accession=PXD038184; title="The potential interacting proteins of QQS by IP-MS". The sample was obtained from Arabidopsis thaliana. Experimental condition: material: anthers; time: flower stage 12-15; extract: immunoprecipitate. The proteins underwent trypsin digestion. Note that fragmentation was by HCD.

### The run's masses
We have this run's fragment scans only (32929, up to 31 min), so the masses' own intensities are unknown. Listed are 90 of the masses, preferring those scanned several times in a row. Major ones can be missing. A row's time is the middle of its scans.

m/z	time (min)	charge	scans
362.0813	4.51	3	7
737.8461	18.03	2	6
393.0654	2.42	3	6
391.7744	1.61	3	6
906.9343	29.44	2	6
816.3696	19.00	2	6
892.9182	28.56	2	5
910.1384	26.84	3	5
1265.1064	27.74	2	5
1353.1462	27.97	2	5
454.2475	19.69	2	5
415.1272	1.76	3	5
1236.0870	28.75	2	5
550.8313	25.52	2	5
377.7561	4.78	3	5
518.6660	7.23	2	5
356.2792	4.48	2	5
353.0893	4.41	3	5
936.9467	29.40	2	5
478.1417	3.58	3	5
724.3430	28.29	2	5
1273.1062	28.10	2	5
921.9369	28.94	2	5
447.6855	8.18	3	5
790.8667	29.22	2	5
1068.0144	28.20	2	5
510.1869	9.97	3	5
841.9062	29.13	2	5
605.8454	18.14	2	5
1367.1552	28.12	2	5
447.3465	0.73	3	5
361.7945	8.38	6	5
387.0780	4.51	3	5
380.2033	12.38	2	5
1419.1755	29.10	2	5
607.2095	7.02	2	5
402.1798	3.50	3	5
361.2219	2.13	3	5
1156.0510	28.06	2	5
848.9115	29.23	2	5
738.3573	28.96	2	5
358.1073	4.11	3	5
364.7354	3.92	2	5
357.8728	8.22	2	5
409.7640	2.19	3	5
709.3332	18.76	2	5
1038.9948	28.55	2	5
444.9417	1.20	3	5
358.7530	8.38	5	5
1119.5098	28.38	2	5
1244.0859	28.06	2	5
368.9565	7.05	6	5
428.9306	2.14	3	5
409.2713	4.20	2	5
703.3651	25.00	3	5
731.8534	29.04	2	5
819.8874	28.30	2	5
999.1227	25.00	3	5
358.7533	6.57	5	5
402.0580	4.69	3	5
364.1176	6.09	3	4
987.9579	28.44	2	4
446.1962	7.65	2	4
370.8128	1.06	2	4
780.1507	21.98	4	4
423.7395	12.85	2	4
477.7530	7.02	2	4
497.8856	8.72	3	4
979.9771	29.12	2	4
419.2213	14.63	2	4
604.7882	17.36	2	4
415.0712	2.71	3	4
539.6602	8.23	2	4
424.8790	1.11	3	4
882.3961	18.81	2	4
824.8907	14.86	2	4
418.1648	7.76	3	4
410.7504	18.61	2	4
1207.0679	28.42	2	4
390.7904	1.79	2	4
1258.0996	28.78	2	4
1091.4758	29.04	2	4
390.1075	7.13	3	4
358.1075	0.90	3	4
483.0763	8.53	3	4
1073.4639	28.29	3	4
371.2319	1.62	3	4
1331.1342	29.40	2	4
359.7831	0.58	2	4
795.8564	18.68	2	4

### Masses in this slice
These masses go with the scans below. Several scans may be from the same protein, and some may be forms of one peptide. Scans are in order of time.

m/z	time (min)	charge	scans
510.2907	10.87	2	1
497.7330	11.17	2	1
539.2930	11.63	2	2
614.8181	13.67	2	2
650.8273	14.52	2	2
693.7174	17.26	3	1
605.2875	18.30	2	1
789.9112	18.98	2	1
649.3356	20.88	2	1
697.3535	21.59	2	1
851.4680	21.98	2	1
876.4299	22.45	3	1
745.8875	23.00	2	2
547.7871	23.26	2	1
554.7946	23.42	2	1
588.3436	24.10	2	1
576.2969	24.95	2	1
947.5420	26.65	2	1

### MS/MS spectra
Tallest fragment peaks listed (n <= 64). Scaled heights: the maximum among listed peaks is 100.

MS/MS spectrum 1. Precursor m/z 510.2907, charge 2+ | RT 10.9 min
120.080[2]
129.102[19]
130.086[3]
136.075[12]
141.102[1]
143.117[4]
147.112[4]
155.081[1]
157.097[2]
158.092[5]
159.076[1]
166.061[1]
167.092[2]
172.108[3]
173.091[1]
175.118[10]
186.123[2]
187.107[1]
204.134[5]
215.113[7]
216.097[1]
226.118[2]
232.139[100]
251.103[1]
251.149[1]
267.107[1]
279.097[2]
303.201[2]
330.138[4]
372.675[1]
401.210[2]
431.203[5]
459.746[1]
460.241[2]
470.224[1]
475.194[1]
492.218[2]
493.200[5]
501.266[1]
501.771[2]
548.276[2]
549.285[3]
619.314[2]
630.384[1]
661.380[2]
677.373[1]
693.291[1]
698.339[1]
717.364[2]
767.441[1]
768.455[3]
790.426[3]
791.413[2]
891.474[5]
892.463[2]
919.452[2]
Candidate sequences:
1. KTEASSLVGK: 90%
Source protein: MLP-like protein 28 (MLP28, Q9SSK9)
Peak identities:
120.080[2] n/a
129.102[19] y1-18
130.086[3] y1-17
136.075[12] n/a
141.102[1] n/a
143.117[4] n/a
147.112[4] y1
155.081[1] n/a
157.097[2] n/a
158.092[5] n/a
159.076[1] n/a
166.061[1] n/a
167.092[2] n/a
172.108[3] n/a
173.091[1] n/a
175.118[10] n/a
186.123[2] y2-18
187.107[1] y2-17
204.134[5] y2
215.113[7] n/a
216.097[1] n/a
226.118[2] n/a
232.139[100] n/a
251.103[1] n/a
251.149[1] n/a
267.107[1] n/a
279.097[2] n/a
303.201[2] y3
330.138[4] n/a
372.675[1] n/a
401.210[2] n/a
431.203[5] n/a
459.746[1] n/a
460.241[2] n/a
470.224[1] n/a
475.194[1] n/a
492.218[2] n/a
493.200[5] n/a
501.266[1] n/a
501.771[2] parent-17^2
548.276[2] n/a
549.285[3] n/a
619.314[2] n/a
630.384[1] n/a
661.380[2] y7
677.373[1] n/a
693.291[1] n/a
698.339[1] n/a
717.364[2] n/a
767.441[1] n/a
768.455[3] n/a
790.426[3] y8
791.413[2] n/a
891.474[5] y9
892.463[2] n/a
919.452[2] n/a

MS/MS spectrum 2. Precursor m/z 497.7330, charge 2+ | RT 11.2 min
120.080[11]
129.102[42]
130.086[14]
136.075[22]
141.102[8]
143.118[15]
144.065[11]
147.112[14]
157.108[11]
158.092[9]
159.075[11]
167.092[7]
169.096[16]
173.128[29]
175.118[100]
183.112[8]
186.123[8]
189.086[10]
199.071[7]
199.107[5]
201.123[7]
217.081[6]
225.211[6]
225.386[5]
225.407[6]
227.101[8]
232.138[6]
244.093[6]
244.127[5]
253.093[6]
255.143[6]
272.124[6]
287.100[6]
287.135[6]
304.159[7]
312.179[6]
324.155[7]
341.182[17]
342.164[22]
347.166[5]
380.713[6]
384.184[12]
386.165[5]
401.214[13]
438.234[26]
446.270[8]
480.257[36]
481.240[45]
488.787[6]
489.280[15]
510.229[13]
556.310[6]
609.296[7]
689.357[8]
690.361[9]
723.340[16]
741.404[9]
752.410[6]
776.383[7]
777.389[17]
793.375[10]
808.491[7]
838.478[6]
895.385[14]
Candidate sequences:
1. VD[+57.0215]NVYGDR: 80%
2. [+57.0215]-VDNVYGDR: 10%
Localization is not certain.
Source protein: Glycine dehydrogenase (decarboxylating) 1, mitochondrial (GLDP1, Q94B78) (or a close relative)
Peak identities, taking the likeliest candidate:
120.080[11] n/a
129.102[42] n/a
130.086[14] n/a
136.075[22] immonium Y
141.102[8] n/a
143.118[15] n/a
144.065[11] n/a
147.112[14] n/a
157.108[11] y1-18
158.092[9] y1-17
159.075[11] n/a
167.092[7] n/a
169.096[16] n/a
173.128[29] n/a
175.118[100] y1
183.112[8] n/a
186.123[8] n/a
189.086[10] n/a
199.071[7] n/a
199.107[5] n/a
201.123[7] n/a
217.081[6] n/a
225.211[6] n/a
225.386[5] n/a
225.407[6] n/a
227.101[8] n/a
232.138[6] n/a
244.093[6] n/a
244.127[5] a2
253.093[6] n/a
255.143[6] n/a
272.124[6] b2
287.100[6] n/a
287.135[6] n/a
304.159[7] n/a
312.179[6] n/a
324.155[7] n/a
341.182[17] n/a
342.164[22] n/a
347.166[5] y3
380.713[6] n/a
384.184[12] n/a
386.165[5] b3
401.214[13] n/a
438.234[26] n/a
446.270[8] n/a
480.257[36] n/a
481.240[45] n/a
488.787[6] n/a
489.280[15] n/a
510.229[13] y4
556.310[6] n/a
609.296[7] y5
689.357[8] n/a
690.361[9] n/a
723.340[16] y6
741.404[9] n/a
752.410[6] n/a
776.383[7] n/a
777.389[17] n/a
793.375[10] n/a
808.491[7] n/a
838.478[6] n/a
895.385[14] y7

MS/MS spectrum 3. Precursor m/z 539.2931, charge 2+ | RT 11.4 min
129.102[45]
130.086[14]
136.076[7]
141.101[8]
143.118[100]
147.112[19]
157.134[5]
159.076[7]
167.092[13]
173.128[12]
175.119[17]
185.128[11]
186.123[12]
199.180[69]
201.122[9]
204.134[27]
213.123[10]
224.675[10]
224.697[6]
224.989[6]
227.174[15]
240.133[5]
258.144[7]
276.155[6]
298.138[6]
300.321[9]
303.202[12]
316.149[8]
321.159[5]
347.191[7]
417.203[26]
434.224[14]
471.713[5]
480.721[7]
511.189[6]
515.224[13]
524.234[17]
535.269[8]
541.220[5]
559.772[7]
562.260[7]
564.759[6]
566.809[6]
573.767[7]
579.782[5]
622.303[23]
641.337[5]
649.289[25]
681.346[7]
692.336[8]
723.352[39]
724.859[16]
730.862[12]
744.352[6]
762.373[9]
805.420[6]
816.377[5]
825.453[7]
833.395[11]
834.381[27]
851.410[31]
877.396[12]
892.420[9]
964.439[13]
Candidate sequences:
1. LLQTSTSAEK: 99%
Source protein: Proteasome subunit alpha type-4-A (PAC1, O81148)
Peak identities:
129.102[45] y1-18
130.086[14] y1-17
136.076[7] n/a
141.101[8] n/a
143.118[100] n/a
147.112[19] y1
157.134[5] n/a
159.076[7] n/a
167.092[13] n/a
173.128[12] n/a
175.119[17] n/a
185.128[11] n/a
186.123[12] n/a
199.180[69] a2
201.122[9] n/a
204.134[27] n/a
213.123[10] n/a
224.675[10] n/a
224.697[6] n/a
224.989[6] n/a
227.174[15] b2
240.133[5] n/a
258.144[7] y2-18
276.155[6] y2
298.138[6] n/a
300.321[9] n/a
303.202[12] n/a
316.149[8] n/a
321.159[5] n/a
347.191[7] y3
417.203[26] n/a
434.224[14] y4
471.713[5] n/a
480.721[7] n/a
511.189[6] n/a
515.224[13] n/a
524.234[17] n/a
535.269[8] y5
541.220[5] n/a
559.772[7] n/a
562.260[7] n/a
564.759[6] n/a
566.809[6] n/a
573.767[7] n/a
579.782[5] n/a
622.303[23] y6
641.337[5] n/a
649.289[25] n/a
681.346[7] n/a
692.336[8] n/a
723.352[39] y7
724.859[16] n/a
730.862[12] n/a
744.352[6] n/a
762.373[9] n/a
805.420[6] n/a
816.377[5] n/a
825.453[7] n/a
833.395[11] y8-18
834.381[27] y8-17
851.410[31] y8
877.396[12] n/a
892.420[9] n/a
964.439[13] n/a

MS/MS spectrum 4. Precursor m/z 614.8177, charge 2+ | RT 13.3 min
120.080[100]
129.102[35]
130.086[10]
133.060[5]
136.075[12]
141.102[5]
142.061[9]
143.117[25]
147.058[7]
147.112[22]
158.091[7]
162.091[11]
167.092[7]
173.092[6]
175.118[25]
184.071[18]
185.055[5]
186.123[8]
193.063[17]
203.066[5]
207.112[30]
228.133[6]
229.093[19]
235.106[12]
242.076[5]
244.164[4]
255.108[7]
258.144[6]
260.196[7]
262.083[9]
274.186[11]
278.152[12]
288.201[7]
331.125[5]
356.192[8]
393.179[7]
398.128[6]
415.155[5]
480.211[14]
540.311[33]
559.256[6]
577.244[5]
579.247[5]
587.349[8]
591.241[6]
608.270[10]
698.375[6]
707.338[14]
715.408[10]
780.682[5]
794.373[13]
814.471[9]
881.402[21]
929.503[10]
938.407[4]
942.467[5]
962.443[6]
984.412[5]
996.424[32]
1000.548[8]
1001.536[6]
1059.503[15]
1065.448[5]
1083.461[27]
Candidate sequences:
1. [+57.0215]-GNADVQNNVLK: 70%
Source protein: Glycine dehydrogenase (decarboxylating) 1, mitochondrial (GLDP1, Q94B78), if the peptide is right
Peak identities:
120.080[100] n/a
129.102[35] y1-18
130.086[10] y1-17
133.060[5] n/a
136.075[12] n/a
141.102[5] n/a
142.061[9] n/a
143.117[25] n/a
147.058[7] n/a
147.112[22] y1
158.091[7] n/a
162.091[11] n/a
167.092[7] n/a
173.092[6] n/a
175.118[25] n/a
184.071[18] n/a
185.055[5] n/a
186.123[8] n/a
193.063[17] n/a
203.066[5] n/a
207.112[30] n/a
228.133[6] n/a
229.093[19] b2
235.106[12] n/a
242.076[5] n/a
244.164[4] n/a
255.108[7] n/a
258.144[6] n/a
260.196[7] y2
262.083[9] n/a
274.186[11] n/a
278.152[12] n/a
288.201[7] n/a
331.125[5] n/a
356.192[8] n/a
393.179[7] n/a
398.128[6] b4-17
415.155[5] b4
480.211[14] n/a
540.311[33] n/a
559.256[6] n/a
577.244[5] n/a
579.247[5] n/a
587.349[8] y5
591.241[6] n/a
608.270[10] n/a
698.375[6] y6-17
707.338[14] n/a
715.408[10] y6
780.682[5] n/a
794.373[13] n/a
814.471[9] y7
881.402[21] n/a
929.503[10] y8
938.407[4] n/a
942.467[5] n/a
962.443[6] n/a
984.412[5] n/a
996.424[32] n/a
1000.548[8] y9
1001.536[6] n/a
1059.503[15] n/a
1065.448[5] n/a
1083.461[27] n/a

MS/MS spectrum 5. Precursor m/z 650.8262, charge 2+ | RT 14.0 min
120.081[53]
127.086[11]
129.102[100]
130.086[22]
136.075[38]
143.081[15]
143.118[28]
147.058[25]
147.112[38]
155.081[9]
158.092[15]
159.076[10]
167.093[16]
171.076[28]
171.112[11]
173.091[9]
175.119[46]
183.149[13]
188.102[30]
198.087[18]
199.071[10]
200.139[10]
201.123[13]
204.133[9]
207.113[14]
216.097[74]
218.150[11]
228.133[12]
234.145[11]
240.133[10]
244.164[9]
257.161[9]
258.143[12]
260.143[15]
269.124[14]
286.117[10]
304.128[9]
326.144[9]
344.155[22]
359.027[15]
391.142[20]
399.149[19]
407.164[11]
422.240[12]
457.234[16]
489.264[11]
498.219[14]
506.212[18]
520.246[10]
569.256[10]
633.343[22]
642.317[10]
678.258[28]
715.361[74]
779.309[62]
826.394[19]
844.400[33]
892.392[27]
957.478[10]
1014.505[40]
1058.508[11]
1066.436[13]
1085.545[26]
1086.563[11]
Candidate sequences:
1. NTAGIEPED[+57.0215]VAK: 70%
Source protein: Glycine dehydrogenase (decarboxylating) 1, mitochondrial (GLDP1, Q94B78) (or a close relative), if the peptide is right
Peak identities:
120.081[53] n/a
127.086[11] n/a
129.102[100] y1-18
130.086[22] y1-17
136.075[38] n/a
143.081[15] n/a
143.118[28] n/a
147.058[25] n/a
147.112[38] y1
155.081[9] n/a
158.092[15] n/a
159.076[10] n/a
167.093[16] n/a
171.076[28] n/a
171.112[11] n/a
173.091[9] n/a
175.119[46] n/a
183.149[13] n/a
188.102[30] a2
198.087[18] b2-18
199.071[10] b2-17
200.139[10] y2-18
201.123[13] y2-17
204.133[9] n/a
207.113[14] n/a
216.097[74] b2
218.150[11] y2
228.133[12] n/a
234.145[11] n/a
240.133[10] n/a
244.164[9] n/a
257.161[9] n/a
258.143[12] n/a
260.143[15] n/a
269.124[14] b3-18
286.117[10] n/a
304.128[9] n/a
326.144[9] b4-18
344.155[22] b4
359.027[15] n/a
391.142[20] n/a
399.149[19] internal PED[+57.0215]
407.164[11] n/a
422.240[12] n/a
457.234[16] b5
489.264[11] y4
498.219[14] internal PED[+57.0215]V
506.212[18] n/a
520.246[10] n/a
569.256[10] b6-17
633.343[22] n/a
642.317[10] n/a
678.258[28] n/a
715.361[74] y6
779.309[62] n/a
826.394[19] y7-18
844.400[33] y7
892.392[27] n/a
957.478[10] y8
1014.505[40] y9
1058.508[11] n/a
1066.436[13] n/a
1085.545[26] y10
1086.563[11] n/a

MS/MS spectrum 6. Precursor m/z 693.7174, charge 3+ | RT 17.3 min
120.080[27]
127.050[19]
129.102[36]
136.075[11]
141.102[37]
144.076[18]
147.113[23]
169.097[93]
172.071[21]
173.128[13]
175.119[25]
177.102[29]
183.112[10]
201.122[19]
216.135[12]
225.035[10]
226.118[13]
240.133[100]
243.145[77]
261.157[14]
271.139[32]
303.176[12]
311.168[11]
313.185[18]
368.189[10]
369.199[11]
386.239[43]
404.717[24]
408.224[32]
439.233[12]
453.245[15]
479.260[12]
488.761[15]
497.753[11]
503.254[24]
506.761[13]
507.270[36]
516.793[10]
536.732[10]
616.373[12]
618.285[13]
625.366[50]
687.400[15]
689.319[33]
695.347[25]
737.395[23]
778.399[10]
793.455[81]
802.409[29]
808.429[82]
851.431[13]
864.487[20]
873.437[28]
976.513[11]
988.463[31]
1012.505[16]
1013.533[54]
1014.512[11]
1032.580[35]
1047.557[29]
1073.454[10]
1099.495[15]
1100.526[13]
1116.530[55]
Candidate sequences:
1. IPGAAAAGGAAPAAPAAPAPAAPAAK: 90%
Source protein: Glycine-rich protein 20 (GRP20, Q9LY07)
Peak identities:
120.080[27] n/a
127.050[19] n/a
129.102[36] y1-18
136.075[11] n/a
141.102[37] n/a
144.076[18] n/a
147.113[23] y1
169.097[93] n/a
172.071[21] n/a
173.128[13] n/a
175.119[25] n/a
177.102[29] n/a
183.112[10] n/a
201.122[19] y2-17
216.135[12] n/a
225.035[10] n/a
226.118[13] internal PGA
240.133[100] internal AAP
243.145[77] n/a
261.157[14] n/a
271.139[32] internal GAAA
303.176[12] n/a
311.168[11] internal AAPA
313.185[18] y7^2
368.189[10] internal PGAAA
369.199[11] n/a
386.239[43] y4
404.717[24] n/a
408.224[32] internal PAAPA
439.233[12] n/a
453.245[15] n/a
479.260[12] internal PAAPAA
488.761[15] n/a
497.753[11] n/a
503.254[24] n/a
506.761[13] n/a
507.270[36] n/a
516.793[10] y12^2
536.732[10] n/a
616.373[12] n/a
618.285[13] n/a
625.366[50] y7
687.400[15] n/a
689.319[33] n/a
695.347[25] n/a
737.395[23] b10
778.399[10] n/a
793.455[81] y9
802.409[29] n/a
808.429[82] b11
851.431[13] n/a
864.487[20] y10
873.437[28] n/a
976.513[11] b13
988.463[31] n/a
1012.505[16] n/a
1013.533[54] n/a
1014.512[11] n/a
1032.580[35] y12
1047.557[29] b14
1073.454[10] n/a
1099.495[15] n/a
1100.526[13] n/a
1116.530[55] n/a

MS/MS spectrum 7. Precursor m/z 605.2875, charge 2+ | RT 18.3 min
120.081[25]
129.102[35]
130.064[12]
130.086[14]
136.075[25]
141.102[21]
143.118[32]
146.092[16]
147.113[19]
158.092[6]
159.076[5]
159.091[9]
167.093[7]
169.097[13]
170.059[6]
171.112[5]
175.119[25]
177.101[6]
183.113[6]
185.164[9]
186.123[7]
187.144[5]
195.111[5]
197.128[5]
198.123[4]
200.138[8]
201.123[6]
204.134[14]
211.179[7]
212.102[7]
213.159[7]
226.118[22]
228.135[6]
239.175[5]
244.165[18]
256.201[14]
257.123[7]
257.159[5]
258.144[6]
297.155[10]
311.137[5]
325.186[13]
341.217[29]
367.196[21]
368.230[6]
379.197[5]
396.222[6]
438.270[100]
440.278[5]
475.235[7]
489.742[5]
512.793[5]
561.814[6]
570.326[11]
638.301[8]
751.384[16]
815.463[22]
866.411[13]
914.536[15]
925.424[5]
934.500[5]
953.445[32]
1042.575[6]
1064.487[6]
Candidate sequences:
1. [+57.0215]-AQSDLYNWR: 75%
Source protein: Phosphoserine aminotransferase 2, chloroplastic (PSAT2, Q9SHP0), if the peptide is right
Peak identities:
120.081[25] n/a
129.102[35] n/a
130.064[12] n/a
130.086[14] n/a
136.075[25] immonium Y
141.102[21] n/a
143.118[32] n/a
146.092[16] n/a
147.113[19] n/a
158.092[6] y1-17
159.076[5] n/a
159.091[9] immonium W
167.093[7] n/a
169.097[13] n/a
170.059[6] n/a
171.112[5] n/a
175.119[25] y1
177.101[6] n/a
183.113[6] n/a
185.164[9] n/a
186.123[7] n/a
187.144[5] n/a
195.111[5] n/a
197.128[5] n/a
198.123[4] n/a
200.138[8] n/a
201.123[6] n/a
204.134[14] n/a
211.179[7] n/a
212.102[7] n/a
213.159[7] n/a
226.118[22] n/a
228.135[6] n/a
239.175[5] n/a
244.165[18] n/a
256.201[14] n/a
257.123[7] b2
257.159[5] n/a
258.144[6] n/a
297.155[10] n/a
311.137[5] y4-17^2
325.186[13] n/a
341.217[29] n/a
367.196[21] n/a
368.230[6] n/a
379.197[5] n/a
396.222[6] n/a
438.270[100] n/a
440.278[5] n/a
475.235[7] y3
489.742[5] n/a
512.793[5] n/a
561.814[6] n/a
570.326[11] n/a
638.301[8] y4
751.384[16] y5
815.463[22] n/a
866.411[13] y6
914.536[15] n/a
925.424[5] n/a
934.500[5] n/a
953.445[32] y7
1042.575[6] n/a
1064.487[6] n/a

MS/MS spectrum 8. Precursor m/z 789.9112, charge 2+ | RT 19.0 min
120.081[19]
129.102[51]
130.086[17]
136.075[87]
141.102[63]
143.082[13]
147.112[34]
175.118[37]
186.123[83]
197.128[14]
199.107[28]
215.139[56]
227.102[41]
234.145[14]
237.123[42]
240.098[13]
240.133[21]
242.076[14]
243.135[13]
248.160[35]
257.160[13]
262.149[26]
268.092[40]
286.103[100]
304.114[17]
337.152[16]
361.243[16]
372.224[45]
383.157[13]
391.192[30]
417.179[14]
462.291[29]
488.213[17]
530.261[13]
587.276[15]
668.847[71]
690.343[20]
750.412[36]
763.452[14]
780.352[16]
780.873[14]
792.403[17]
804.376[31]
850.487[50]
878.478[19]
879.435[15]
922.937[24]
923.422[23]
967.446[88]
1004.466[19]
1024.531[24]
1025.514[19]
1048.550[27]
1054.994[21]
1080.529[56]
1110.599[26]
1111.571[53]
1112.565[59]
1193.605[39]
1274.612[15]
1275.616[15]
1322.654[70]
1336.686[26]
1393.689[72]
Candidate sequences:
1. [+57.0215]-KAELLYNAIDESR: 70%
2. K[+57.0215]AELLYNAIDESR: 20%
Localization is not certain.
Source protein: Phosphoserine aminotransferase 2, chloroplastic (PSAT2, Q9SHP0)
Peak identities, taking the likeliest candidate:
120.081[19] n/a
129.102[51] n/a
130.086[17] n/a
136.075[87] immonium Y
141.102[63] n/a
143.082[13] n/a
147.112[34] n/a
175.118[37] y1
186.123[83] b1
197.128[14] n/a
199.107[28] n/a
215.139[56] n/a
227.102[41] n/a
234.145[14] n/a
237.123[42] n/a
240.098[13] n/a
240.133[21] b2-17
242.076[14] n/a
243.135[13] n/a
248.160[35] n/a
257.160[13] b2
262.149[26] y2
268.092[40] n/a
286.103[100] n/a
304.114[17] n/a
337.152[16] n/a
361.243[16] n/a
372.224[45] n/a
383.157[13] n/a
391.192[30] y3
417.179[14] n/a
462.291[29] n/a
488.213[17] y4-18
530.261[13] n/a
587.276[15] n/a
668.847[71] n/a
690.343[20] y6
750.412[36] n/a
763.452[14] n/a
780.352[16] n/a
780.873[14] n/a
792.403[17] n/a
804.376[31] y7
850.487[50] n/a
878.478[19] n/a
879.435[15] n/a
922.937[24] n/a
923.422[23] n/a
967.446[88] y8
1004.466[19] n/a
1024.531[24] n/a
1025.514[19] n/a
1048.550[27] n/a
1054.994[21] n/a
1080.529[56] y9
1110.599[26] n/a
1111.571[53] n/a
1112.565[59] n/a
1193.605[39] y10
1274.612[15] n/a
1275.616[15] n/a
1322.654[70] y11
1336.686[26] n/a
1393.689[72] y12

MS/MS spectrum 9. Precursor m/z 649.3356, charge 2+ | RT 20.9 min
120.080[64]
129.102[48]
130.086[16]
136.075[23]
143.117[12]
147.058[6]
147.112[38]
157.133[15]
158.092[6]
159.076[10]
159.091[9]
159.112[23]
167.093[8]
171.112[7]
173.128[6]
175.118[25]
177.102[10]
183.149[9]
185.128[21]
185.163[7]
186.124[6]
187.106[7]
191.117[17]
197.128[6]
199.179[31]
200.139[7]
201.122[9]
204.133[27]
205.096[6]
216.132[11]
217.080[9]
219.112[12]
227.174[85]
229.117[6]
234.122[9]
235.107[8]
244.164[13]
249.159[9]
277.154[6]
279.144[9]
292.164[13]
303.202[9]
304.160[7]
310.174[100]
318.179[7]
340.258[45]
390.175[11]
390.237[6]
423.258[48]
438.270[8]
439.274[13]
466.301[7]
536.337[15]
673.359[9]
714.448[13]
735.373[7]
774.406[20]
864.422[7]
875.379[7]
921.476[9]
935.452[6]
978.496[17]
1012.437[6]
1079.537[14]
Candidate sequences:
1. AFTGFTQLQER: 90%
Source protein: IAA-amino acid hydrolase ILR1-like 1 (ILL1, P54969)
Peak identities:
120.080[64] immonium F
129.102[48] n/a
130.086[16] n/a
136.075[23] n/a
143.117[12] n/a
147.058[6] n/a
147.112[38] n/a
157.133[15] n/a
158.092[6] y1-17
159.076[10] n/a
159.091[9] n/a
159.112[23] n/a
167.093[8] n/a
171.112[7] n/a
173.128[6] n/a
175.118[25] y1
177.102[10] n/a
183.149[9] n/a
185.128[21] n/a
185.163[7] n/a
186.124[6] n/a
187.106[7] n/a
191.117[17] a2
197.128[6] n/a
199.179[31] n/a
200.139[7] n/a
201.122[9] n/a
204.133[27] n/a
205.096[6] n/a
216.132[11] n/a
217.080[9] n/a
219.112[12] b2
227.174[85] n/a
229.117[6] n/a
234.122[9] n/a
235.107[8] n/a
244.164[13] n/a
249.159[9] n/a
277.154[6] n/a
279.144[9] n/a
292.164[13] a3
303.202[9] n/a
304.160[7] y2
310.174[100] n/a
318.179[7] n/a
340.258[45] n/a
390.175[11] n/a
390.237[6] n/a
423.258[48] n/a
438.270[8] n/a
439.274[13] n/a
466.301[7] n/a
536.337[15] n/a
673.359[9] y5
714.448[13] n/a
735.373[7] n/a
774.406[20] y6
864.422[7] n/a
875.379[7] n/a
921.476[9] y7
935.452[6] n/a
978.496[17] y8
1012.437[6] n/a
1079.537[14] y9

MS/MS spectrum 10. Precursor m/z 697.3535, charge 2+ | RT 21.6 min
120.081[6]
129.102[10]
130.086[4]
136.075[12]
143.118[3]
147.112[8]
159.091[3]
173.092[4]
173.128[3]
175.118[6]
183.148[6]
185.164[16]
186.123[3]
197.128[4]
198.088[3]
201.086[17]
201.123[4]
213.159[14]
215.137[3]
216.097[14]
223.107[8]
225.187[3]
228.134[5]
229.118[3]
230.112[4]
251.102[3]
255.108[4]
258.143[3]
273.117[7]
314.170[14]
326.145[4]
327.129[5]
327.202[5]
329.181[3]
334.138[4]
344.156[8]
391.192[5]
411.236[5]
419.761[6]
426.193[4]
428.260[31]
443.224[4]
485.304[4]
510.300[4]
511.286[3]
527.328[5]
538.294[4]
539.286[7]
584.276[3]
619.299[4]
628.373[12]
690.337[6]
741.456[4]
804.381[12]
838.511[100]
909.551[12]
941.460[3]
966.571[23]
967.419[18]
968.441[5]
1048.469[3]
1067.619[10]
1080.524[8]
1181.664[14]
Candidate sequences:
1. AELLYNAIDESR: 99%
Source protein: Phosphoserine aminotransferase 2, chloroplastic (PSAT2, Q9SHP0)
Peak identities:
120.081[6] n/a
129.102[10] n/a
130.086[4] n/a
136.075[12] immonium Y
143.118[3] n/a
147.112[8] n/a
159.091[3] n/a
173.092[4] a2
173.128[3] n/a
175.118[6] y1
183.148[6] n/a
185.164[16] n/a
186.123[3] n/a
197.128[4] n/a
198.088[3] n/a
201.086[17] b2
201.123[4] n/a
213.159[14] n/a
215.137[3] n/a
216.097[14] n/a
223.107[8] n/a
225.187[3] n/a
228.134[5] n/a
229.118[3] n/a
230.112[4] n/a
251.102[3] n/a
255.108[4] n/a
258.143[3] n/a
273.117[7] n/a
314.170[14] b3
326.145[4] n/a
327.129[5] n/a
327.202[5] n/a
329.181[3] n/a
334.138[4] n/a
344.156[8] n/a
391.192[5] y3
411.236[5] n/a
419.761[6] n/a
426.193[4] n/a
428.260[31] n/a
443.224[4] n/a
485.304[4] n/a
510.300[4] n/a
511.286[3] n/a
527.328[5] n/a
538.294[4] n/a
539.286[7] n/a
584.276[3] n/a
619.299[4] y5
628.373[12] n/a
690.337[6] y6
741.456[4] n/a
804.381[12] y7
838.511[100] n/a
909.551[12] n/a
941.460[3] n/a
966.571[23] n/a
967.419[18] n/a
968.441[5] n/a
1048.469[3] n/a
1067.619[10] n/a
1080.524[8] y9
1181.664[14] n/a
Another precursor seems to contribute: VLNTGAPITVPVGR, 2+, precursor 697.41. Ions: b2 (213.159), b3 (327.202), y4 (428.260), y5 (527.328), y6 (628.373), y7 (741.456), y8 (838.511), y9 (909.551), y10 (966.571), y11 (1067.619), y12 (1181.664)

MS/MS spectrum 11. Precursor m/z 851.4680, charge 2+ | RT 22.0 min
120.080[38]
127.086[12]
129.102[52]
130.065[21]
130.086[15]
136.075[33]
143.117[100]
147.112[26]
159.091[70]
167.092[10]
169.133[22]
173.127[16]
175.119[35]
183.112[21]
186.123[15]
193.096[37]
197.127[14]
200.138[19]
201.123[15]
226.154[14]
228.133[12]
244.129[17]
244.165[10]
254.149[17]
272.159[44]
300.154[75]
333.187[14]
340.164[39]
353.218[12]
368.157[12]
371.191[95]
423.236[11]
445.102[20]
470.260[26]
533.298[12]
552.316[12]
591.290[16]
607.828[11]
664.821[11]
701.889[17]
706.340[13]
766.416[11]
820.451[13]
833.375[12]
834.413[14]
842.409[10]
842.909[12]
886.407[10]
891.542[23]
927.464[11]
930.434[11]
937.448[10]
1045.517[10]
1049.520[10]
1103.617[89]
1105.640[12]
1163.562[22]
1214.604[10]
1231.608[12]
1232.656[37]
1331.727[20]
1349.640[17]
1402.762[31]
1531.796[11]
Candidate sequences:
1. [+57.0215]-IEAVEPDKNLITFR: 70%
2. IE[+57.0215]AVEPDKNLITFR: 10%
Localization is not certain.
Source protein: MLP-like protein 28 (MLP28, Q9SSK9), if the peptide is right
Peak identities, taking the likeliest candidate:
120.080[38] immonium F
127.086[12] n/a
129.102[52] n/a
130.065[21] n/a
130.086[15] n/a
136.075[33] n/a
143.117[100] a1
147.112[26] n/a
159.091[70] n/a
167.092[10] n/a
169.133[22] n/a
173.127[16] n/a
175.119[35] y1
183.112[21] n/a
186.123[15] n/a
193.096[37] n/a
197.127[14] n/a
200.138[19] internal NL-28
201.123[15] n/a
226.154[14] n/a
228.133[12] internal NL
244.129[17] internal DK
244.165[10] n/a
254.149[17] n/a
272.159[44] a2
300.154[75] b2
333.187[14] n/a
340.164[39] n/a
353.218[12] n/a
368.157[12] n/a
371.191[95] b3
423.236[11] y3
445.102[20] n/a
470.260[26] b4
533.298[12] n/a
552.316[12] y9^2
591.290[16] n/a
607.828[11] y10-18^2
664.821[11] n/a
701.889[17] y12^2
706.340[13] n/a
766.416[11] y13^2
820.451[13] n/a
833.375[12] n/a
834.413[14] n/a
842.409[10] n/a
842.909[12] n/a
886.407[10] n/a
891.542[23] y7
927.464[11] n/a
930.434[11] n/a
937.448[10] n/a
1045.517[10] n/a
1049.520[10] n/a
1103.617[89] y9
1105.640[12] n/a
1163.562[22] n/a
1214.604[10] n/a
1231.608[12] n/a
1232.656[37] y10
1331.727[20] y11
1349.640[17] n/a
1402.762[31] y12
1531.796[11] y13

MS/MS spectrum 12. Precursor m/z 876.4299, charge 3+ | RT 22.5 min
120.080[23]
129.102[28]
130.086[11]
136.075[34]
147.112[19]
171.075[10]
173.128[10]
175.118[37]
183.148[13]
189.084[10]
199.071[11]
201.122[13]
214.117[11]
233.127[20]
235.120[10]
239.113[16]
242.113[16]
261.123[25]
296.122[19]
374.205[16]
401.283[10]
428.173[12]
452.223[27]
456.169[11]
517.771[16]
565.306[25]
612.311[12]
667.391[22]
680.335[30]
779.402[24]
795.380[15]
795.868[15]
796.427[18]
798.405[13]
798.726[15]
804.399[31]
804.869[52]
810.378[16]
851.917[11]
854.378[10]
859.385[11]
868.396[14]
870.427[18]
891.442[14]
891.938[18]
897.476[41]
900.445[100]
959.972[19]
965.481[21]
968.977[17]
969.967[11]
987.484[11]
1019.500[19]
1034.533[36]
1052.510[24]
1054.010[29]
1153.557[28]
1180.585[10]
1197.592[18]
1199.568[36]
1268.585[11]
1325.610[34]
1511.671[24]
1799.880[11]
Candidate sequences:
1. ESPYLTHPIFNMYHTEHELLR: 99%
Source protein: Glycine dehydrogenase (decarboxylating) 1, mitochondrial (GLDP1, Q94B78) (or a close relative)
Peak identities:
120.080[23] immonium F
129.102[28] n/a
130.086[11] n/a
136.075[34] immonium Y
147.112[19] n/a
171.075[10] n/a
173.128[10] n/a
175.118[37] y1
183.148[13] n/a
189.084[10] a2
199.071[11] b2-18
201.122[13] n/a
214.117[11] n/a
233.127[20] internal PY-28
235.120[10] internal HP
239.113[16] internal TH
242.113[16] n/a
261.123[25] internal PY
296.122[19] b3-18
374.205[16] internal PYL
401.283[10] y3
428.173[12] n/a
452.223[27] n/a
456.169[11] n/a
517.771[16] y8^2
565.306[25] n/a
612.311[12] internal PYLTH
667.391[22] y5
680.335[30] n/a
779.402[24] y6-17
795.380[15] y12^2
795.868[15] n/a
796.427[18] y6
798.405[13] n/a
798.726[15] n/a
804.399[31] y19^3
804.869[52] n/a
810.378[16] b7-18
851.917[11] y13^2
854.378[10] n/a
859.385[11] n/a
868.396[14] n/a
870.427[18] parent-18^3
891.442[14] y14-18^2
891.938[18] y14-17^2
897.476[41] y7
900.445[100] y14^2
959.972[19] y15-18^2
965.481[21] n/a
968.977[17] y15^2
969.967[11] n/a
987.484[11] n/a
1019.500[19] y16^2
1034.533[36] y8
1052.510[24] n/a
1054.010[29] n/a
1153.557[28] n/a
1180.585[10] y9-17
1197.592[18] y9
1199.568[36] n/a
1268.585[11] n/a
1325.610[34] n/a
1511.671[24] n/a
1799.880[11] y14

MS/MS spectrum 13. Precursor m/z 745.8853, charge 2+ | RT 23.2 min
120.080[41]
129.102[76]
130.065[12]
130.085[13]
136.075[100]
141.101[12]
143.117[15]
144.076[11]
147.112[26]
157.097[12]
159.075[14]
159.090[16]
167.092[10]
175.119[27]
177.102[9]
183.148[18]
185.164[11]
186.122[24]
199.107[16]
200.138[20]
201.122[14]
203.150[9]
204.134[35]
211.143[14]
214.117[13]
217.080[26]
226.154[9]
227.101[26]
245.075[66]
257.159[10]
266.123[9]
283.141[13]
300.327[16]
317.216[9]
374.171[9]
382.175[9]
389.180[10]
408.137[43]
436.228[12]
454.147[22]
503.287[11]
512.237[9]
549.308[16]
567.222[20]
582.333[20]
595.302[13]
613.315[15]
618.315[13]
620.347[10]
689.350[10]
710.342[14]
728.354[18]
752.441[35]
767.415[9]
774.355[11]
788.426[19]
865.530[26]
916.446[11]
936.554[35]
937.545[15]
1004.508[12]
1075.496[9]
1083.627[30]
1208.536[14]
Candidate sequences:
1. DEYFALGLHQIGK: 99%
Source protein: Kinase family with ARM repeat domain-containing protein (CTEXP, F4II29)
Peak identities:
120.080[41] immonium F
129.102[76] y1-18
130.065[12] n/a
130.085[13] y1-17
136.075[100] immonium Y
141.101[12] n/a
143.117[15] n/a
144.076[11] n/a
147.112[26] y1
157.097[12] n/a
159.075[14] n/a
159.090[16] n/a
167.092[10] n/a
175.119[27] n/a
177.102[9] n/a
183.148[18] n/a
185.164[11] n/a
186.122[24] y2-18
199.107[16] n/a
200.138[20] n/a
201.122[14] n/a
203.150[9] n/a
204.134[35] y2
211.143[14] n/a
214.117[13] n/a
217.080[26] a2
226.154[9] n/a
227.101[26] n/a
245.075[66] b2
257.159[10] n/a
266.123[9] internal HQ
283.141[13] n/a
300.327[16] n/a
317.216[9] y3
374.171[9] n/a
382.175[9] internal YFA
389.180[10] n/a
408.137[43] b3
436.228[12] internal GLHQ
454.147[22] n/a
503.287[11] n/a
512.237[9] n/a
549.308[16] n/a
567.222[20] n/a
582.333[20] y5
595.302[13] n/a
613.315[15] n/a
618.315[13] n/a
620.347[10] n/a
689.350[10] n/a
710.342[14] n/a
728.354[18] n/a
752.441[35] y7
767.415[9] n/a
774.355[11] n/a
788.426[19] n/a
865.530[26] y8
916.446[11] n/a
936.554[35] y9
937.545[15] n/a
1004.508[12] n/a
1075.496[9] n/a
1083.627[30] y10
1208.536[14] n/a

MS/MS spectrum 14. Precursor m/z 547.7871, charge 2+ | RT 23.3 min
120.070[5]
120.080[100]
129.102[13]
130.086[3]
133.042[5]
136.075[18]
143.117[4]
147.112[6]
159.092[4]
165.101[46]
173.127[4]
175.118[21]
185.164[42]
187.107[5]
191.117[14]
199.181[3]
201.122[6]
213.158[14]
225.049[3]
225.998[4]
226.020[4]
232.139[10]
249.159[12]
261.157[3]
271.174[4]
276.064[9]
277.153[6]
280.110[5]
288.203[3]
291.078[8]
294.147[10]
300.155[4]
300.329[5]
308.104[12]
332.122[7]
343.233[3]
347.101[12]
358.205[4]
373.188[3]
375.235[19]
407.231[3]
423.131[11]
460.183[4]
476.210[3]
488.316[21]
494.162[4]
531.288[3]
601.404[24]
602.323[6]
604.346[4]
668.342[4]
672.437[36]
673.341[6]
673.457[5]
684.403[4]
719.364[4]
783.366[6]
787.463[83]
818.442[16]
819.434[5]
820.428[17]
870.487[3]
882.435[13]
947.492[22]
Candidate sequences:
1. FC[+57.0215]DALISIR: 99%
Source protein: Glycine dehydrogenase (decarboxylating) 1, mitochondrial (GLDP1, Q94B78) (or a close relative)
Peak identities:
120.070[5] n/a
120.080[100] immonium F
129.102[13] n/a
130.086[3] n/a
133.042[5] immonium C(cam)
136.075[18] n/a
143.117[4] n/a
147.112[6] n/a
159.092[4] n/a
165.101[46] n/a
173.127[4] internal IS-28
175.118[21] y1
185.164[42] n/a
187.107[5] n/a
191.117[14] n/a
199.181[3] n/a
201.122[6] internal IS
213.158[14] n/a
225.049[3] n/a
225.998[4] n/a
226.020[4] n/a
232.139[10] n/a
249.159[12] n/a
261.157[3] n/a
271.174[4] y2-17
276.064[9] internal C[+57.0215]D
277.153[6] n/a
280.110[5] a2
288.203[3] y2
291.078[8] n/a
294.147[10] n/a
300.155[4] internal DAL
300.329[5] n/a
308.104[12] b2
332.122[7] n/a
343.233[3] n/a
347.101[12] internal C[+57.0215]DA
358.205[4] y3-17
373.188[3] n/a
375.235[19] y3
407.231[3] n/a
423.131[11] b3
460.183[4] internal C[+57.0215]DAL
476.210[3] n/a
488.316[21] y4
494.162[4] b4
531.288[3] n/a
601.404[24] y5
602.323[6] n/a
604.346[4] n/a
668.342[4] n/a
672.437[36] y6
673.341[6] n/a
673.457[5] n/a
684.403[4] n/a
719.364[4] n/a
783.366[6] n/a
787.463[83] y7
818.442[16] n/a
819.434[5] n/a
820.428[17] n/a
870.487[3] n/a
882.435[13] n/a
947.492[22] y8

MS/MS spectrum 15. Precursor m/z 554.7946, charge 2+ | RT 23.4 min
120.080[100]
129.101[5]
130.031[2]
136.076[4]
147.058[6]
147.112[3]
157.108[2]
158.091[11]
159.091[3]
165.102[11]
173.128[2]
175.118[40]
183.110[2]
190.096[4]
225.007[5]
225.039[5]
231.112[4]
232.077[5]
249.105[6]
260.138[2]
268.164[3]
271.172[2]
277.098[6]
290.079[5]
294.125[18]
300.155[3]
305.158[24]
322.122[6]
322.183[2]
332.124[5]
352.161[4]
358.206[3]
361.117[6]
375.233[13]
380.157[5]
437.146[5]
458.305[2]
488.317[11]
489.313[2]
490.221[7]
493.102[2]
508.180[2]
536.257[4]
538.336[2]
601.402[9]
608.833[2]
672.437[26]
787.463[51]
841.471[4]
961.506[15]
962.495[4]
Against scan 14, this peptide measures about 14.01 Da heavier. Shared peaks include scan 14's y1, y3, y4, y5, y6 and y7. Shifted by that mass: that scan's b2 to 322.122, b3 to 437.146, b4 to 508.180, y8 to 961.506.
Candidate sequences:
1. FC[+71.0371]DALISIR: 90%
Source protein: Glycine dehydrogenase (decarboxylating) 1, mitochondrial (GLDP1, Q94B78) (or a close relative)
Peak identities:
120.080[100] immonium F
129.101[5] n/a
130.031[2] n/a
136.076[4] n/a
147.058[6] n/a
147.112[3] n/a
157.108[2] y1-18
158.091[11] y1-17
159.091[3] n/a
165.102[11] n/a
173.128[2] n/a
175.118[40] y1
183.110[2] n/a
190.096[4] n/a
225.007[5] n/a
225.039[5] n/a
231.112[4] n/a
232.077[5] n/a
249.105[6] n/a
260.138[2] n/a
268.164[3] n/a
271.172[2] y2-17
277.098[6] n/a
290.079[5] internal C[+71.0371]D
294.125[18] a2
300.155[3] internal DAL
305.158[24] n/a
322.122[6] b2
322.183[2] n/a
332.124[5] n/a
352.161[4] n/a
358.206[3] y3-17
361.117[6] internal C[+71.0371]DA
375.233[13] y3
380.157[5] n/a
437.146[5] b3
458.305[2] n/a
488.317[11] y4
489.313[2] n/a
490.221[7] n/a
493.102[2] n/a
508.180[2] b4
536.257[4] n/a
538.336[2] n/a
601.402[9] y5
608.833[2] n/a
672.437[26] y6
787.463[51] y7
841.471[4] n/a
961.506[15] y8
962.495[4] n/a

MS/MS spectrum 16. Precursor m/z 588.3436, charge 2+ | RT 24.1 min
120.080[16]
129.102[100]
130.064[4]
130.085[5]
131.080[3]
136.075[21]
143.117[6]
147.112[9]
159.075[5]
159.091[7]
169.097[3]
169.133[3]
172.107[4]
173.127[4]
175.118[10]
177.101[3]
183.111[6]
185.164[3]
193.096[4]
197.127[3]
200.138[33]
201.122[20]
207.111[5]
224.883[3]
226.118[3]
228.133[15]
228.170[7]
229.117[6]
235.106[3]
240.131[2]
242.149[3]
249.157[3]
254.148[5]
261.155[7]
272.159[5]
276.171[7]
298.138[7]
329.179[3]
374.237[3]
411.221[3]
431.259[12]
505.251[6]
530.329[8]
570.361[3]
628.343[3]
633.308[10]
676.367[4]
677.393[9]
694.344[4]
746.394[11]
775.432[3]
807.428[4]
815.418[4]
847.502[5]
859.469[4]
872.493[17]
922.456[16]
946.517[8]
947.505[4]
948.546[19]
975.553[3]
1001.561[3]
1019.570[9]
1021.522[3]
Candidate sequences:
1. [+57.0215]-VATGLFVGLNK: 70%
Source protein: Large ribosomal subunit protein eL36x (RPL36C, Q9LZ57), if the peptide is right
Peak identities:
120.080[16] immonium F
129.102[100] a1
130.064[4] n/a
130.085[5] y1-17
131.080[3] internal TG-28
136.075[21] n/a
143.117[6] n/a
147.112[9] y1
159.075[5] internal TG
159.091[7] n/a
169.097[3] n/a
169.133[3] n/a
172.107[4] n/a
173.127[4] n/a
175.118[10] n/a
177.101[3] n/a
183.111[6] n/a
185.164[3] n/a
193.096[4] n/a
197.127[3] n/a
200.138[33] a2
201.122[20] n/a
207.111[5] n/a
224.883[3] n/a
226.118[3] n/a
228.133[15] b2
228.170[7] n/a
229.117[6] n/a
235.106[3] n/a
240.131[2] n/a
242.149[3] n/a
249.157[3] n/a
254.148[5] internal TGL-18
261.155[7] y2
272.159[5] internal TGL
276.171[7] n/a
298.138[7] n/a
329.179[3] b3
374.237[3] y3
411.221[3] n/a
431.259[12] y4
505.251[6] n/a
530.329[8] y5
570.361[3] n/a
628.343[3] b6-18
633.308[10] n/a
676.367[4] n/a
677.393[9] y6
694.344[4] n/a
746.394[11] n/a
775.432[3] n/a
807.428[4] n/a
815.418[4] n/a
847.502[5] y8
859.469[4] n/a
872.493[17] n/a
922.456[16] n/a
946.517[8] n/a
947.505[4] n/a
948.546[19] y9
975.553[3] n/a
1001.561[3] n/a
1019.570[9] n/a
1021.522[3] n/a

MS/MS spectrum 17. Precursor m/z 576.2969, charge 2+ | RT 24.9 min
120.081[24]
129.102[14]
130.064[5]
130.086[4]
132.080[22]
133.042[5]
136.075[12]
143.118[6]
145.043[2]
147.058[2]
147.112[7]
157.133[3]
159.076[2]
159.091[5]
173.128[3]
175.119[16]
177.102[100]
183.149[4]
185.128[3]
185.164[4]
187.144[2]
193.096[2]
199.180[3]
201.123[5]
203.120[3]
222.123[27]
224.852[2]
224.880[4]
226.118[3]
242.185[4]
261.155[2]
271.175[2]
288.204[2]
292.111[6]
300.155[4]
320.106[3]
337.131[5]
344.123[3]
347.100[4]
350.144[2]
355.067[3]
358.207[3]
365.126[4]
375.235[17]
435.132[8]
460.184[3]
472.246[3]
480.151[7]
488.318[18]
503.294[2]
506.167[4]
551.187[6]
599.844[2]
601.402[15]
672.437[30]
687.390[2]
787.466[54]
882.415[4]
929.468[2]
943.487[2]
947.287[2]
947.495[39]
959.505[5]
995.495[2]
Compared with scan 14, this peptide measures about 57.02 Da heavier. Recurring here: scan 14's y1, y2, y3, y4, y5, y6, y7 and y8. Shifted by that mass: scan 14's b2 to 365.126, b3 to 480.151, b4 to 551.187.
Candidate sequences:
1. [+57.0215]-FC[+57.0215]DALISIR: 90%
Source protein: Glycine dehydrogenase (decarboxylating) 1, mitochondrial (GLDP1, Q94B78) (or a close relative)
Peak identities:
120.081[24] immonium F
129.102[14] n/a
130.064[5] n/a
130.086[4] n/a
132.080[22] n/a
133.042[5] immonium C(cam)
136.075[12] n/a
143.118[6] n/a
145.043[2] n/a
147.058[2] n/a
147.112[7] n/a
157.133[3] internal AL-28
159.076[2] n/a
159.091[5] n/a
173.128[3] internal IS-28
175.119[16] y1
177.102[100] a1
183.149[4] n/a
185.128[3] internal AL
185.164[4] n/a
187.144[2] n/a
193.096[2] n/a
199.180[3] n/a
201.123[5] internal IS
203.120[3] n/a
222.123[27] n/a
224.852[2] n/a
224.880[4] n/a
226.118[3] n/a
242.185[4] n/a
261.155[2] n/a
271.175[2] y2-17
288.204[2] y2
292.111[6] n/a
300.155[4] internal DAL
320.106[3] n/a
337.131[5] a2
344.123[3] n/a
347.100[4] internal C[+57.0215]DA
350.144[2] n/a
355.067[3] n/a
358.207[3] y3-17
365.126[4] b2
375.235[17] y3
435.132[8] n/a
460.184[3] internal C[+57.0215]DAL
472.246[3] n/a
480.151[7] b3
488.318[18] y4
503.294[2] n/a
506.167[4] n/a
551.187[6] b4
599.844[2] n/a
601.402[15] y5
672.437[30] y6
687.390[2] n/a
787.466[54] y7
882.415[4] n/a
929.468[2] n/a
943.487[2] n/a
947.287[2] n/a
947.495[39] y8
959.505[5] n/a
995.495[2] n/a

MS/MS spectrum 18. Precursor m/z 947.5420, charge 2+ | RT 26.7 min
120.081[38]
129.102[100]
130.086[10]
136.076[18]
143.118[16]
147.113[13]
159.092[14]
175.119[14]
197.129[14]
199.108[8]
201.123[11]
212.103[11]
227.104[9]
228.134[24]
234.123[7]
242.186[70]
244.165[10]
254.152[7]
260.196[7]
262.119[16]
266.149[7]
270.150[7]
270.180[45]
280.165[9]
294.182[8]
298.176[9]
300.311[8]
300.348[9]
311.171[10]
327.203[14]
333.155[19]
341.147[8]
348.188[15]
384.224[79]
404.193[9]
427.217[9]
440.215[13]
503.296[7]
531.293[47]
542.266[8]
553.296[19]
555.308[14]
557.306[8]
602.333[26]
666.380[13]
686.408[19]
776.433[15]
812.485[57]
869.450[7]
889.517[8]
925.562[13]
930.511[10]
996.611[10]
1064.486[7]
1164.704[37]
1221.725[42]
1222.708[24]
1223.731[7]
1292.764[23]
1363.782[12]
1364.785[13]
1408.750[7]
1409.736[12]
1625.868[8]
Candidate sequences:
1. [+57.0215]-VINFAAGPAALPENVLLK: 75%
Source protein: Phosphoserine aminotransferase 2, chloroplastic (PSAT2, Q9SHP0), if the peptide is right
Peak identities:
120.081[38] immonium F
129.102[100] a1
130.086[10] y1-17
136.076[18] n/a
143.118[16] n/a
147.113[13] y1
159.092[14] n/a
175.119[14] n/a
197.129[14] n/a
199.108[8] internal PE-28
201.123[11] n/a
212.103[11] n/a
227.104[9] internal PE
228.134[24] internal IN
234.123[7] internal NF-28
242.186[70] a2
244.165[10] n/a
254.152[7] n/a
260.196[7] y2
262.119[16] internal NF
266.149[7] n/a
270.150[7] n/a
270.180[45] b2
280.165[9] n/a
294.182[8] n/a
298.176[9] n/a
300.311[8] n/a
300.348[9] n/a
311.171[10] n/a
327.203[14] internal NVL
333.155[19] internal NFA
341.147[8] internal PEN
348.188[15] n/a
384.224[79] b3
404.193[9] internal NFAA
427.217[9] n/a
440.215[13] internal PENV
503.296[7] a4
531.293[47] b4
542.266[8] n/a
553.296[19] internal PENVL
555.308[14] n/a
557.306[8] n/a
602.333[26] b5
666.380[13] internal PENVLL
686.408[19] n/a
776.433[15] n/a
812.485[57] y7
869.450[7] n/a
889.517[8] n/a
925.562[13] y8
930.511[10] n/a
996.611[10] y9
1064.486[7] n/a
1164.704[37] y11
1221.725[42] y12
1222.708[24] n/a
1223.731[7] n/a
1292.764[23] y13
1363.782[12] y14
1364.785[13] y14 M+1
1408.750[7] n/a
1409.736[12] n/a
1625.868[8] n/a

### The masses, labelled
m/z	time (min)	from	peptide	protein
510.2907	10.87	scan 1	KTEASSLVGK	MLP28
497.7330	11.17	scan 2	VD[+57.0215]NVYGDR (site uncertain)	GLDP1 (or a close relative)
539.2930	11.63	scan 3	LLQTSTSAEK	PAC1
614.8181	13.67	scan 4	[+57.0215]-GNADVQNNVLK (uncertain)	GLDP1, if the peptide is right
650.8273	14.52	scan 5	NTAGIEPED[+57.0215]VAK (uncertain)	GLDP1 (or a close relative), if the peptide is right
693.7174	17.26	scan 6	IPGAAAAGGAAPAAPAAPAPAAPAAK	GRP20
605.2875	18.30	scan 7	[+57.0215]-AQSDLYNWR (uncertain)	PSAT2, if the peptide is right
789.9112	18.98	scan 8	[+57.0215]-KAELLYNAIDESR (site uncertain)	PSAT2
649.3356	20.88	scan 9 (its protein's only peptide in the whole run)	AFTGFTQLQER	ILL1 (rests on one peptide)
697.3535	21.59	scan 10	AELLYNAIDESR	PSAT2
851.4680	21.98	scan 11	[+57.0215]-IEAVEPDKNLITFR (uncertain)	MLP28, if the peptide is right
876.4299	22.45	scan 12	ESPYLTHPIFNMYHTEHELLR	GLDP1 (or a close relative)
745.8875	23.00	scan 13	DEYFALGLHQIGK	CTEXP
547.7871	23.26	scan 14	FC[+57.0215]DALISIR	GLDP1 (or a close relative)
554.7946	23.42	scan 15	FC[+71.0371]DALISIR	GLDP1 (or a close relative)
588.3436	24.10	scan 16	[+57.0215]-VATGLFVGLNK (uncertain)	RPL36C, if the peptide is right
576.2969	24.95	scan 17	[+57.0215]-FC[+57.0215]DALISIR	GLDP1 (or a close relative)
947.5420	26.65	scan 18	[+57.0215]-VINFAAGPAALPENVLLK (uncertain)	PSAT2, if the peptide is right

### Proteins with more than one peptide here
- Scans 2, 12, 14, 15 and 17: 3 peptides of Glycine dehydrogenase (decarboxylating) 1, mitochondrial (GLDP1, Q94B78). These scans cover residues 536-556, 942-950 and 1011-1018 of its 1037 residues. Each could also come from a close relative. Scans 4 and 5 may belong here too.
- Scans 8 and 10: 2 peptides of Phosphoserine aminotransferase 2, chloroplastic (PSAT2, Q9SHP0). These scans cover residues 331-343 of its 422 residues. Scans 7 and 18 may belong here too.